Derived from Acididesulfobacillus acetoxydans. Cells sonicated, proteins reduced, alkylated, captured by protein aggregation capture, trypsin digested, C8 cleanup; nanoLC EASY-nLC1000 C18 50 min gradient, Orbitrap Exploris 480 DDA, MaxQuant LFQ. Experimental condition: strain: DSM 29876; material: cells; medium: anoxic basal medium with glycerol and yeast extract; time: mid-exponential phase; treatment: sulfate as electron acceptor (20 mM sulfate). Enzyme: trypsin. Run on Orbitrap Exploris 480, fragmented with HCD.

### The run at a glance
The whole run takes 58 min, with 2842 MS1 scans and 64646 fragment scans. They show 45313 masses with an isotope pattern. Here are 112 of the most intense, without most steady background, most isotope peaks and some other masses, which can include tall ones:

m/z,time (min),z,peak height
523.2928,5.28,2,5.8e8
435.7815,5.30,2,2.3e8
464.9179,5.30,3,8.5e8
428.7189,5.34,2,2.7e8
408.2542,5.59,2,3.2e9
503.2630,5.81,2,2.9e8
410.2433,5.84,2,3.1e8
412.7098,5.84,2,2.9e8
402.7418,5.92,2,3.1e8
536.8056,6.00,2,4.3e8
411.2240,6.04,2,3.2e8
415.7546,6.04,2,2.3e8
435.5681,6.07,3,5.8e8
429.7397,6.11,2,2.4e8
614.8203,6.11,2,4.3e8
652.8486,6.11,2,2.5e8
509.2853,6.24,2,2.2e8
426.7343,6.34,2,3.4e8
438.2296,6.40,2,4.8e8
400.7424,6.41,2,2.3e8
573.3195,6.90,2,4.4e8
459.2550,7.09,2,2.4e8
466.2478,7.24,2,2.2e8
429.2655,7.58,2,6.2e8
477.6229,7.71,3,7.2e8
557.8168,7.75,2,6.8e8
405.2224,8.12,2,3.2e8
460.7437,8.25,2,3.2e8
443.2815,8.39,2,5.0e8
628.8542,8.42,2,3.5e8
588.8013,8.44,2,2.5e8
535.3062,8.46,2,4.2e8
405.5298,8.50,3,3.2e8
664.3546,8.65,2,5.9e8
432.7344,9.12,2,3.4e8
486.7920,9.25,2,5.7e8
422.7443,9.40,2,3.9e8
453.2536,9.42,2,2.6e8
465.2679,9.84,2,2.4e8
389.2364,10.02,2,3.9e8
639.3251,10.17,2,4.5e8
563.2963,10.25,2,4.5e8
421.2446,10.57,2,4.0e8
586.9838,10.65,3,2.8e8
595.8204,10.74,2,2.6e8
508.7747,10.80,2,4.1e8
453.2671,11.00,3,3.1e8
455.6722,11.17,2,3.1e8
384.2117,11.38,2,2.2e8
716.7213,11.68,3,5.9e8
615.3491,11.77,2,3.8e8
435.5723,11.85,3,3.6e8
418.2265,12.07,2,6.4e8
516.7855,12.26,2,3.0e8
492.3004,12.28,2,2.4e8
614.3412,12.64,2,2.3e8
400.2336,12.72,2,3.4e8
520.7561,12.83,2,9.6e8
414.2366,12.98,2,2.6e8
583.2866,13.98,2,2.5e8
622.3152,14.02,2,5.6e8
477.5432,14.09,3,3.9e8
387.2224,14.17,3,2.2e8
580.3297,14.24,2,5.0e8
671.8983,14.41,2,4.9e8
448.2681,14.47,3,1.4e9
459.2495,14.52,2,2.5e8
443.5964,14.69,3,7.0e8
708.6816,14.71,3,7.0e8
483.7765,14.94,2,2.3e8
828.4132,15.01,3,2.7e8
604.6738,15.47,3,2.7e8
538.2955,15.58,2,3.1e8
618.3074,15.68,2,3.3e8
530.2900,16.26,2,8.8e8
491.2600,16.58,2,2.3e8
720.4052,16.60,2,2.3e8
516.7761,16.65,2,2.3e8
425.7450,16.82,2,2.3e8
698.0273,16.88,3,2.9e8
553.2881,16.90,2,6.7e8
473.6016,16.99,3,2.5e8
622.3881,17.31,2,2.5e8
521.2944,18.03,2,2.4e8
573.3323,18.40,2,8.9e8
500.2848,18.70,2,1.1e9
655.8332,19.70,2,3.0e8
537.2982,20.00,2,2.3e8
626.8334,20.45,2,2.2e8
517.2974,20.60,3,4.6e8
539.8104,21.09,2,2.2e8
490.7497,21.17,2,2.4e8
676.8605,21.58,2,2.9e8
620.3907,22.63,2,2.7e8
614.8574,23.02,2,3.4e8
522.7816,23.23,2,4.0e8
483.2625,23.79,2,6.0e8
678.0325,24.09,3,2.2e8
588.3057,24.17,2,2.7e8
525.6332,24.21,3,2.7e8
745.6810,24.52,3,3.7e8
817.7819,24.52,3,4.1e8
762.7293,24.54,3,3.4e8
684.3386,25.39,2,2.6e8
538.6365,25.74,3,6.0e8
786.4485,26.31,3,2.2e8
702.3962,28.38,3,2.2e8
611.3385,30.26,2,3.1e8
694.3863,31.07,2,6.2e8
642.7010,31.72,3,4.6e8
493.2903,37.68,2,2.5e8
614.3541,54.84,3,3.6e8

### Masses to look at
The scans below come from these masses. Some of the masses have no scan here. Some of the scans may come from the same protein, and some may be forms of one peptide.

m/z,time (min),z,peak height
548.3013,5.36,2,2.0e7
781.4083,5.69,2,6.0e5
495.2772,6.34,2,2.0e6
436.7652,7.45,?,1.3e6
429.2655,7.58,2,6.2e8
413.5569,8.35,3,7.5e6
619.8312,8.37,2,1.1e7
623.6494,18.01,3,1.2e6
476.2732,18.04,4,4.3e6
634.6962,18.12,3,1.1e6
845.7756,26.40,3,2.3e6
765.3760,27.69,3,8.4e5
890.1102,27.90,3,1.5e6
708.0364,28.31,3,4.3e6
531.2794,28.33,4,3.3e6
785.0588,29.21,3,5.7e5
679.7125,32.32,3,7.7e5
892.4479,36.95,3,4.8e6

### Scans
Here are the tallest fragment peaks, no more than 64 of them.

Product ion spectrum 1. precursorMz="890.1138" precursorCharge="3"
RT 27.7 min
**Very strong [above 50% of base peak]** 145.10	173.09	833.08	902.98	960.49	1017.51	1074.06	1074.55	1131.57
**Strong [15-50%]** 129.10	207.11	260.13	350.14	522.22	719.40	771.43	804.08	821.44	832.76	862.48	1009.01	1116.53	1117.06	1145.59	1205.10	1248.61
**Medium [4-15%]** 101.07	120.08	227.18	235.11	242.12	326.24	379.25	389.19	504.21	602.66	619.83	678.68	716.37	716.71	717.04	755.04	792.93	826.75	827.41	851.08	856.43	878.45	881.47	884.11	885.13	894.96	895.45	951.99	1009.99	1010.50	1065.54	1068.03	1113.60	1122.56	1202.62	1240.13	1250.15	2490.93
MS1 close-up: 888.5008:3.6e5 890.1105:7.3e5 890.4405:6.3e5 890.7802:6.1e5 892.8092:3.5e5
Putative peptide: TASFDLNDYGFAKTYGSSPIRTTR
Est. probability: 90%
From: Dihydroprymidine dehydrogenase domain II, 4Fe-4S cluster (DEACI_4127, A0A8S0WRH5)
Fragment matches: 120.08: immonium F; 145.10: a2; 173.09: b2; 207.11: internal-SF-CO; 235.11: internal-SF; 242.12: b3-H2O; 260.13: b3; 350.14: internal-SFD; 389.19: b4-H2O; 504.21: b5-H2O; 522.22: b5; 619.83: y11++; 719.40: y13++; 792.93: y14++; 821.44: y15++; 856.43: y23+++; 884.11: p-H2O+++; 902.98: y16++; 960.49: y17++; 1017.51: y18++; 1065.54: y19-NH3++; 1074.06: y19++; 1122.56: y20-H2O++; 1131.57: y20++; 1205.10: y21++; 1248.61: y22++

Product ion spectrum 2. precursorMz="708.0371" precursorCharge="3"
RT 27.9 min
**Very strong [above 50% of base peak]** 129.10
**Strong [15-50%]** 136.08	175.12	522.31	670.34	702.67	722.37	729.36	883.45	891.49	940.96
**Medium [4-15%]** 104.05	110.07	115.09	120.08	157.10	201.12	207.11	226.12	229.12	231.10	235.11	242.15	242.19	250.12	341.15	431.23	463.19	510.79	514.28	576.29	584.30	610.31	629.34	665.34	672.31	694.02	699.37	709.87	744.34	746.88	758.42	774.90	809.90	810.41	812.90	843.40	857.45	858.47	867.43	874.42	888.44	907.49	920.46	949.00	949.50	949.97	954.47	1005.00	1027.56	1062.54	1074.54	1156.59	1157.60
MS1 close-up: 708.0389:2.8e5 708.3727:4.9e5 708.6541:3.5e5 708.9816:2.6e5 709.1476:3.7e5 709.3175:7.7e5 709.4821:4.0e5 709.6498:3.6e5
Putative peptide: IKDFAEYVEGLKPEEAQR
Est. probability: 99%
From: Dihydroprymidine dehydrogenase domain II, 4Fe-4S cluster (DEACI_4127, A0A8S0WRH5)
Fragment matches: 120.08: immonium F; 136.08: immonium Y; 175.12: y1; 242.19: b2; 463.19: internal-DFAE; 514.28: y9++; 670.34: y17+++; 709.87: y12++; 729.36: y6; 809.90: y14++; 810.41: y14++ isotope; 857.45: y7; 867.43: b7; 883.45: y15++; 940.96: y16++; 1005.00: y17++; 1027.56: y9; 1156.59: y10; 1157.60: y10 isotope

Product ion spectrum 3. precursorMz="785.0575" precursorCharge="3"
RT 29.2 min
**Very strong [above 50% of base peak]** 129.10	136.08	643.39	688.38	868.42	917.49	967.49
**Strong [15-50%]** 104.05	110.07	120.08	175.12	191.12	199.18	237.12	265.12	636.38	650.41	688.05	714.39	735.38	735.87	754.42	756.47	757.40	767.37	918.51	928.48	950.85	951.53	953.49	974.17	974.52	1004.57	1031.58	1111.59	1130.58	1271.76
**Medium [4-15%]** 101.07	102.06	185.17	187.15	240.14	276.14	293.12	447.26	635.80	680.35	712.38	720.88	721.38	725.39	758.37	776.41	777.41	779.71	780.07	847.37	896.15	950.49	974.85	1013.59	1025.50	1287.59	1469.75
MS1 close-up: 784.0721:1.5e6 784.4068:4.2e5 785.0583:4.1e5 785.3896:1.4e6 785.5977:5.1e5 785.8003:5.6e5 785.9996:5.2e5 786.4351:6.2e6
Putative peptide: LKNFGYDAYTNVVTSTQFER
Est. probability: 90%
From: Dihydroprymidine dehydrogenase domain II, 4Fe-4S cluster (DEACI_4127, A0A8S0WRH5)
Fragment matches: 101.07: immonium Q; 102.06: immonium E; 120.08: immonium F; 136.08: immonium Y; 175.12: y1; 680.35: y5; 758.37: y13++; 767.37: y6; 868.42: y7; 967.49: y8; 1025.50: b18++; 1287.59: b11

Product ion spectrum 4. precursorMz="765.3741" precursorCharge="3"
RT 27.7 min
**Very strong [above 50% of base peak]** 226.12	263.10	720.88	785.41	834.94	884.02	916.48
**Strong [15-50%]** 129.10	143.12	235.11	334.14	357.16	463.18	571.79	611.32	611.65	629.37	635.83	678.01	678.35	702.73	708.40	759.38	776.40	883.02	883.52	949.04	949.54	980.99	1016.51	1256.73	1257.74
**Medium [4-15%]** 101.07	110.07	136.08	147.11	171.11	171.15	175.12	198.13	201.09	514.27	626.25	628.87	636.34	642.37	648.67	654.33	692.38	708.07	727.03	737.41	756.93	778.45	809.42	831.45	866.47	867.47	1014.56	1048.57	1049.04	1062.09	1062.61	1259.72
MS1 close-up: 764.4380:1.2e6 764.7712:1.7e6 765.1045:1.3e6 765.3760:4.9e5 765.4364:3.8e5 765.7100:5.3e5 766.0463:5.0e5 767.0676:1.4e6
Putative peptide: DFAEYVEGLKPEEAQREAGR
Est. probability: 99%
From: Dihydroprymidine dehydrogenase domain II, 4Fe-4S cluster (DEACI_4127, A0A8S0WRH5)
Fragment matches: 101.07: immonium Q; 136.08: immonium Y; 143.12: internal-GL-CO; 171.11: internal-GL; 175.12: y1; 201.09: internal-AE; 235.11: a2; 263.10: b2; 334.14: b3; 463.18: b4; 571.79: y10++; 626.25: b5; 635.83: y11++; 654.33: y17+++; 678.01: y18+++; 678.35: y18+++ isotope; 692.38: y12++; 720.88: y13++; 727.03: y19+++; 759.38: p-H2O+++; 776.40: y14-H2O++; 785.41: y14++; 834.94: y15++; 980.99: y17++; 1016.51: y18++

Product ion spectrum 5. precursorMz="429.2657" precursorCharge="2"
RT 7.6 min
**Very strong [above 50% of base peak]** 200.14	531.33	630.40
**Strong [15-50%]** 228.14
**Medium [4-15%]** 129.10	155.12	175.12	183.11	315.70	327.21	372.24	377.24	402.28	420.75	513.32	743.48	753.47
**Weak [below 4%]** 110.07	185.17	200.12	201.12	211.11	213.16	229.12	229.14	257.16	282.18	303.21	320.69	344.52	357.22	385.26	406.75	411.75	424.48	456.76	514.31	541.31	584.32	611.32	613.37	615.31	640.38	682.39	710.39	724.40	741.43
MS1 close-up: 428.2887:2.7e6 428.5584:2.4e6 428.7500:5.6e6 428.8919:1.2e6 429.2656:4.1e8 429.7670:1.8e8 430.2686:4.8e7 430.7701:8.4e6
Putative peptide: NLVEVKR
Est. probability: 99%
From: Dihydroprymidine dehydrogenase domain II, 4Fe-4S cluster (DEACI_4127, A0A8S0WRH5)
Fragment matches: 175.12: y1; 185.17: internal-LV-CO; 200.14: a2; 201.12: internal-VE-CO; 211.11: b2-NH3; 213.16: internal-LV; 228.14: b2; 229.12: internal-VE; 257.16: y4-H2O++; 303.21: y2; 315.70: y5++; 327.21: b3; 372.24: y6++; 385.26: y3-NH3; 402.28: y3; 420.75: p-NH3++; 513.32: y4-H2O; 531.33: y4; 613.37: y5-NH3; 630.40: y5; 743.48: y6

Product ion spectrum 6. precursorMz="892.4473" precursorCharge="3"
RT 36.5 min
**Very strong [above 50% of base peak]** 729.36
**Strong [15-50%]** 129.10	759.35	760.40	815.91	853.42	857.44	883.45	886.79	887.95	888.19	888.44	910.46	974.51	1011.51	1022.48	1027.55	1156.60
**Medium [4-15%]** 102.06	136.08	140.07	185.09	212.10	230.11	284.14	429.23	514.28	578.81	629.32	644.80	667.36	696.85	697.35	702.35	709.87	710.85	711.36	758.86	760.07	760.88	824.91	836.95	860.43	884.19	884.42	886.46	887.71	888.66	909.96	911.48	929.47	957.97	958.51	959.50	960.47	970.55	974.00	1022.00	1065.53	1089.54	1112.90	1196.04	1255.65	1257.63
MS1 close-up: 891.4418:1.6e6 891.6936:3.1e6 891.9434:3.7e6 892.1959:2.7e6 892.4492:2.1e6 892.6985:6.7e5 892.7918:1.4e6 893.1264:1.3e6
Relative to scan 2, the neutral mass is about 553.23 Da heavier. The peaks in common include that scan's y6, y7, y9, y9++, y10, y12++ and y15++.
Putative peptide: NPADRIKDFAEYVEGLKPEEAQR
Est. probability: 90%
From: Dihydroprymidine dehydrogenase domain II, 4Fe-4S cluster (DEACI_4127, A0A8S0WRH5)
Fragment matches: 102.06: immonium E; 136.08: immonium Y; 212.10: b2; 429.23: y7++; 514.28: y9++; 578.81: y10++; 629.32: b11++; 667.36: b6; 709.87: y12++; 710.85: b12++; 729.36: y6; 815.91: b14-H2O++; 824.91: b14++; 853.42: b15++; 857.44: y7; 883.45: y15++; 886.46: p-H2O+++; 886.79: p-NH3+++; 909.96: b16++; 910.46: b16++ isotope; 970.55: y8; 974.00: b17++; 974.51: b17++ isotope; 1027.55: y9; 1156.60: y10; 1257.63: b11

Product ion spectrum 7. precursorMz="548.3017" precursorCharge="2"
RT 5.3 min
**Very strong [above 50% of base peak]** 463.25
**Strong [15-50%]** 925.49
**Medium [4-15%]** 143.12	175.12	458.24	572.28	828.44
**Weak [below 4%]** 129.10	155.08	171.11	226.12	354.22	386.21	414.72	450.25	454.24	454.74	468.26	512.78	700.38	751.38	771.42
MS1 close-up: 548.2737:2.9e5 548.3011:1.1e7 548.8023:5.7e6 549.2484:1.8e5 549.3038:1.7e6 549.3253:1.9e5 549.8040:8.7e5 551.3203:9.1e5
Putative peptide: AVPGAKNPADR
Est. probability: 99%
From: Dihydroprymidine dehydrogenase domain II, 4Fe-4S cluster (DEACI_4127, A0A8S0WRH5)
Fragment matches: 143.12: a2; 155.08: internal-PG; 171.11: b2; 175.12: y1; 226.12: internal-PGA; 354.22: internal-PGAK; 386.21: y7++; 414.72: y8++; 454.24: y9-H2O++; 454.74: y9-NH3++; 458.24: y4; 463.25: y9++; 468.26: internal-PGAKN; 512.78: y10++; 572.28: y5; 700.38: y6; 771.42: y7; 828.44: y8; 925.49: y9

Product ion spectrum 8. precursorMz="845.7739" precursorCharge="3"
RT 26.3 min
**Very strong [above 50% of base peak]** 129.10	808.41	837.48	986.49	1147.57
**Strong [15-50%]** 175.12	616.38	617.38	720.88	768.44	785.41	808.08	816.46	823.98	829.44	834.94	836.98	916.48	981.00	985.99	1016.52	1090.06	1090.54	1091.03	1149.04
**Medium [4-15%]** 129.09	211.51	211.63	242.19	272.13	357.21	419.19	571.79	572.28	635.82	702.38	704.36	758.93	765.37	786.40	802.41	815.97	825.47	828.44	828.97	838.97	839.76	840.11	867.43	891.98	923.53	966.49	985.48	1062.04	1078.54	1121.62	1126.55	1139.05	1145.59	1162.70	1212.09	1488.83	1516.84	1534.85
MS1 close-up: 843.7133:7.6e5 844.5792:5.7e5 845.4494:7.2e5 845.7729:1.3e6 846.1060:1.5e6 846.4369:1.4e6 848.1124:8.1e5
Against scan 4, the neutral mass is about 241.20 Da heavier. The peaks in common include scan 4's y1, y10++, y11++, y13++, y14++, y15++, y17++ and y18++.
Putative peptide: IKDFAEYVEGLKPEEAQREAGR
Est. probability: 99%
From: Dihydroprymidine dehydrogenase domain II, 4Fe-4S cluster (DEACI_4127, A0A8S0WRH5)
Fragment matches: 175.12: y1; 242.19: b2; 357.21: b3; 571.79: y10++; 635.82: y11++; 704.36: b6; 720.88: y13++; 765.37: y20+++; 785.41: y14++; 834.94: y15++; 839.76: p-H2O+++; 840.11: p-NH3+++; 867.43: b7; 916.48: y8; 966.49: b8; 981.00: y17++; 1016.52: y18++; 1078.54: b9-NH3; 1090.06: y19++; 1139.05: y20-NH3++; 1147.57: y20++

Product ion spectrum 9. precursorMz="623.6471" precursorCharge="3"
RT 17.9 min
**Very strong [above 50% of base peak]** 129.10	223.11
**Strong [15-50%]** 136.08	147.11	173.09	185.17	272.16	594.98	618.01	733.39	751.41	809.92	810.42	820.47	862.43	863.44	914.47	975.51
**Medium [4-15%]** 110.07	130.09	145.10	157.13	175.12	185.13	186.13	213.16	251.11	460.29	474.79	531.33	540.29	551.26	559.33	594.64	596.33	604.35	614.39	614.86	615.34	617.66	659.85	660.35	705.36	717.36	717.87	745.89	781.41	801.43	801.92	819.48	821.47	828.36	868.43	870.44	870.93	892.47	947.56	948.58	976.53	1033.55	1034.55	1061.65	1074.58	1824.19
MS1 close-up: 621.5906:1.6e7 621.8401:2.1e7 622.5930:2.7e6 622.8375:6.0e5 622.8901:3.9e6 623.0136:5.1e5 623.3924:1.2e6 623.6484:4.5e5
Putative peptide: SYGKDFEKYYQNAKK
Est. probability: 99%
From: Dihydroprymidine dehydrogenase domain II, 4Fe-4S cluster (DEACI_4127, A0A8S0WRH5)
Fragment matches: 129.10: y1-H2O; 130.09: y1-NH3; 136.08: immonium Y; 147.11: y1; 223.11: a2; 251.11: b2; 460.29: y4; 540.29: y13+++; 551.26: b9-NH3++; 594.64: y14+++; 594.98: y14+++ isotope; 659.85: y10++; 660.35: y10++ isotope; 717.36: y11++; 717.87: y11++ isotope; 751.41: y6; 781.41: y12++; 809.92: y13++; 810.42: y13++ isotope; 914.47: y7

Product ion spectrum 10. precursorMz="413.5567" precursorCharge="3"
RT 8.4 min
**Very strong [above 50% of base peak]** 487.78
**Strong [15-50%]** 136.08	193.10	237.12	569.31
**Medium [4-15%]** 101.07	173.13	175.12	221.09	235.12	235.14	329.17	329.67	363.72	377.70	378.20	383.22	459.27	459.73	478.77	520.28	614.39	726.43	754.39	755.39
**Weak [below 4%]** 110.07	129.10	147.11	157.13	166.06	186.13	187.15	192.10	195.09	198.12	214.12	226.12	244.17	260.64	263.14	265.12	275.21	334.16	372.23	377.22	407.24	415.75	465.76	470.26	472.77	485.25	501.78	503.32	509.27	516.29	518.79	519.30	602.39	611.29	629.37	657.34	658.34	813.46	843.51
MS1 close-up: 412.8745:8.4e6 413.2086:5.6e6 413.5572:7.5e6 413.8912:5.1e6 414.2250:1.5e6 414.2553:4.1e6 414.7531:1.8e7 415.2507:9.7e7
Putative peptide: TYGSSPIRTTR
Est. probability: 99%
From: Dihydroprymidine dehydrogenase domain II, 4Fe-4S cluster (DEACI_4127, A0A8S0WRH5)
Fragment matches: 136.08: immonium Y; 175.12: y1; 237.12: a2; 265.12: b2; 363.72: y6-NH3++; 372.23: y6++; 377.22: y3; 407.24: y7-NH3++; 415.75: y7++; 459.27: y8++; 478.77: y9-H2O++; 487.78: y9++; 516.29: y4-NH3; 569.31: y10++; 629.37: y5-NH3; 726.43: y6-NH3; 813.46: y7-NH3
Probable second peptide in the scan: GYVYPHHHAR, 3+, precursor 412.87. Ions: 221.09: b2; 383.22: y3; 520.28: y4; 657.34: y5; 754.39: y6

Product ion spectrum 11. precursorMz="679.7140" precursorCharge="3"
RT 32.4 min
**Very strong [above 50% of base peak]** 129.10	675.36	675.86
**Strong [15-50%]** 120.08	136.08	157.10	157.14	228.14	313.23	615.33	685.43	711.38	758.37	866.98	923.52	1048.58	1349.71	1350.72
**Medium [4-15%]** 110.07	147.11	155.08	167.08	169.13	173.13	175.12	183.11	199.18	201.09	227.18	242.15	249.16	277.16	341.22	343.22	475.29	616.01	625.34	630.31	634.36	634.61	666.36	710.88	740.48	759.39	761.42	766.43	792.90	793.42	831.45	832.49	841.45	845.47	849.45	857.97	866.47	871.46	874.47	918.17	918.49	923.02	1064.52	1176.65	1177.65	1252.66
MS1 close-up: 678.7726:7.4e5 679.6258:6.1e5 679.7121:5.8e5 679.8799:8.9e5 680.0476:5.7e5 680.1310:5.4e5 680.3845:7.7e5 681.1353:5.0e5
Putative peptide: VGAILYAPGFSEFPAEKLK
Est. probability: 99%
From: Dihydroprymidine dehydrogenase domain II, 4Fe-4S cluster (DEACI_4127, A0A8S0WRH5)
Fragment matches: 120.08: immonium F; 129.10: a2; 136.08: immonium Y; 147.11: y1; 157.10: b2; 228.14: b3; 242.15: internal-GAI; 313.23: a4; 341.22: b4; 343.22: y6++; 675.36: y12++; 685.43: y6; 710.88: y13++; 832.49: y7; 1048.58: y9; 1252.66: y11; 1349.71: y12; 1350.72: y12 isotope
Probable second peptide in the scan: TKAEAEQIIAELNKGANFAQLAKEK, 4+, precursor 679.63. Ions: 475.29: y4; 630.31: b6; 758.37: b7; 871.46: b8; 1176.65: y11

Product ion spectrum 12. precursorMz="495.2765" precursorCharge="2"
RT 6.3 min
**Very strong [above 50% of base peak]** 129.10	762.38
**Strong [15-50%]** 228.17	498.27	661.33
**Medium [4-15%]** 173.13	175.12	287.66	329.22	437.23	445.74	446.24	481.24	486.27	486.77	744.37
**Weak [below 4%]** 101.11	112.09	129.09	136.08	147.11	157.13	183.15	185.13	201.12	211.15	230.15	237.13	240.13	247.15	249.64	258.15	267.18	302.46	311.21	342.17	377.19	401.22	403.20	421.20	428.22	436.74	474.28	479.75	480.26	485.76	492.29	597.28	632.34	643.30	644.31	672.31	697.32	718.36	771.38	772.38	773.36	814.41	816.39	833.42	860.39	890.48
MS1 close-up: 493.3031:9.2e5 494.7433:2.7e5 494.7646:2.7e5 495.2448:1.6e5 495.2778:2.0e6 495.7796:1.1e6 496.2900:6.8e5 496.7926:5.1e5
Putative peptide: VKTYPPER
Est. probability: 99%
From: Dihydroprymidine dehydrogenase domain II, 4Fe-4S cluster (DEACI_4127, A0A8S0WRH5)
Fragment matches: 101.11: immonium K; 112.09: immonium R-NH3; 136.08: immonium Y; 175.12: y1; 211.15: b2-NH3; 228.17: b2; 230.15: internal-KT; 249.64: y4++; 311.21: b3-H2O; 329.22: b3; 401.22: y3; 436.74: y7-H2O++; 445.74: y7++; 474.28: b4-H2O; 480.26: y4-H2O; 481.24: y4-NH3; 486.27: p-H2O++; 486.77: p-NH3++; 498.27: y4; 644.31: y5-NH3; 661.33: y5; 744.37: y6-H2O; 762.38: y6; 890.48: y7

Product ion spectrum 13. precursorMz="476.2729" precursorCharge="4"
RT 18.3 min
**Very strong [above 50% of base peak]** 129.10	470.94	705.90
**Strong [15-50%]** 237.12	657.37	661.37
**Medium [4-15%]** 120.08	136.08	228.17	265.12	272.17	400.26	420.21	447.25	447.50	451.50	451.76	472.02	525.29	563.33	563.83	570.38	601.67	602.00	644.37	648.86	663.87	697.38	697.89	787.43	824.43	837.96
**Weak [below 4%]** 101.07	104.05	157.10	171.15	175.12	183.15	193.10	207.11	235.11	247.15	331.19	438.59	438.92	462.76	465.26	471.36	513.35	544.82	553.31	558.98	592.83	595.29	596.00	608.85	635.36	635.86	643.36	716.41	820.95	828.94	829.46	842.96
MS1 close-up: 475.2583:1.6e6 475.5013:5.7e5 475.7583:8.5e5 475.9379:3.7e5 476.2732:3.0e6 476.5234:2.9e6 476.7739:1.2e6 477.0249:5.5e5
Compared with scan 12, the neutral mass is about 912.52 Da heavier. Shared peaks include that scan's b2 and y1. Moved by the same mass, divided by the ion's charge: scan 12's y4++ to 705.90 (y12++ here).
Putative peptide: VKTYPPERDVFGLKPR
Est. probability: 99%
From: Dihydroprymidine dehydrogenase domain II, 4Fe-4S cluster (DEACI_4127, A0A8S0WRH5)
Fragment matches: 120.08: immonium F; 136.08: immonium Y; 175.12: y1; 228.17: b2; 237.12: internal-TY-CO; 247.15: internal-VF; 265.12: internal-TY; 272.17: y2; 438.59: y11+++; 438.92: y11+++ isotope; 451.50: y15++++; 451.76: y15++++ isotope; 470.94: y12+++; 472.02: p-NH3++++; 513.35: y4; 525.29: y13+++; 558.98: y14+++; 570.38: y5; 595.29: internal-PPERD; 601.67: y15+++; 602.00: y15+++ isotope; 608.85: y10++; 648.86: y11-NH3++; 657.37: y11++; 697.38: y12-NH3++; 705.90: y12++; 787.43: y13++; 828.94: y14-H2O++; 837.96: y14++

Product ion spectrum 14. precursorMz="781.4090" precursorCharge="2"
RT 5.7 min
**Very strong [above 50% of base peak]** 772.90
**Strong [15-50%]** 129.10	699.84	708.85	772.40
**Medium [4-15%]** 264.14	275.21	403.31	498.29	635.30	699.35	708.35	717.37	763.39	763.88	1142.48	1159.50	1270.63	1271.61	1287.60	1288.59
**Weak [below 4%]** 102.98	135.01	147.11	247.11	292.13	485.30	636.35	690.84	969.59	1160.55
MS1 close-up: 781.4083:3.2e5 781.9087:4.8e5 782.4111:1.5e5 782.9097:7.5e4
Putative peptide: DFEKYYQNAKKK
Est. probability: 90%
From: Dihydroprymidine dehydrogenase domain II, 4Fe-4S cluster (DEACI_4127, A0A8S0WRH5)
Fragment matches: 129.10: y1-H2O; 147.11: y1; 275.21: y2; 403.31: y3; 635.30: b10-H2O++; 699.35: b11-H2O++; 699.84: b11-NH3++; 708.35: b11++; 708.85: b11++ isotope; 772.40: p-H2O++; 772.90: p-NH3++; 1142.48: b9-NH3; 1159.50: b9; 1287.60: b10

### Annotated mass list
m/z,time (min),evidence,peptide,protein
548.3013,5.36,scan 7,AVPGAKNPADR,"Dihydroprymidine dehydrogenase domain II, 4Fe-4S cluster (A0A8S0WRH5)"
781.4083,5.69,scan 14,DFEKYYQNAKKK,"Dihydroprymidine dehydrogenase domain II, 4Fe-4S cluster (A0A8S0WRH5)"
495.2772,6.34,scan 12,VKTYPPER,"Dihydroprymidine dehydrogenase domain II, 4Fe-4S cluster (A0A8S0WRH5)"
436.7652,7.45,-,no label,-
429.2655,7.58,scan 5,NLVEVKR,"Dihydroprymidine dehydrogenase domain II, 4Fe-4S cluster (A0A8S0WRH5)"
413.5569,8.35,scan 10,TYGSSPIRTTR,"Dihydroprymidine dehydrogenase domain II, 4Fe-4S cluster (A0A8S0WRH5)"
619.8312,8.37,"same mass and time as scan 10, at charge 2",TYGSSPIRTTR,"Dihydroprymidine dehydrogenase domain II, 4Fe-4S cluster (A0A8S0WRH5)"
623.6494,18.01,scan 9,SYGKDFEKYYQNAKK,"Dihydroprymidine dehydrogenase domain II, 4Fe-4S cluster (A0A8S0WRH5)"
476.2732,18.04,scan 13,VKTYPPERDVFGLKPR,"Dihydroprymidine dehydrogenase domain II, 4Fe-4S cluster (A0A8S0WRH5)"
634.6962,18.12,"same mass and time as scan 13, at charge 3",VKTYPPERDVFGLKPR,"Dihydroprymidine dehydrogenase domain II, 4Fe-4S cluster (A0A8S0WRH5)"
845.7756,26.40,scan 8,IKDFAEYVEGLKPEEAQREAGR,"Dihydroprymidine dehydrogenase domain II, 4Fe-4S cluster (A0A8S0WRH5)"
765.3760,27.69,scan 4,DFAEYVEGLKPEEAQREAGR,"Dihydroprymidine dehydrogenase domain II, 4Fe-4S cluster (A0A8S0WRH5)"
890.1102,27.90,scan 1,TASFDLNDYGFAKTYGSSPIRTTR,"Dihydroprymidine dehydrogenase domain II, 4Fe-4S cluster (A0A8S0WRH5)"
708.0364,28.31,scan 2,IKDFAEYVEGLKPEEAQR,"Dihydroprymidine dehydrogenase domain II, 4Fe-4S cluster (A0A8S0WRH5)"
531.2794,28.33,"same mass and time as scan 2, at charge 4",IKDFAEYVEGLKPEEAQR,"Dihydroprymidine dehydrogenase domain II, 4Fe-4S cluster (A0A8S0WRH5)"
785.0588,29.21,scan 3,LKNFGYDAYTNVVTSTQFER,"Dihydroprymidine dehydrogenase domain II, 4Fe-4S cluster (A0A8S0WRH5)"
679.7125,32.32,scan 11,VGAILYAPGFSEFPAEKLK,"Dihydroprymidine dehydrogenase domain II, 4Fe-4S cluster (A0A8S0WRH5)"
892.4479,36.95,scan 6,NPADRIKDFAEYVEGLKPEEAQR,"Dihydroprymidine dehydrogenase domain II, 4Fe-4S cluster (A0A8S0WRH5)"

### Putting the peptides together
- Scans 1, 2, 3, 4, 5, 6, 7, 8, 9, 10, 11, 12, 13 and 14: 14 peptides of Dihydroprymidine dehydrogenase domain II, 4Fe-4S cluster (DEACI_4127, A0A8S0WRH5). These scans cover residues 581-620, 655-691, 767-782, 840-863 and 906-921 of its 1471 residues.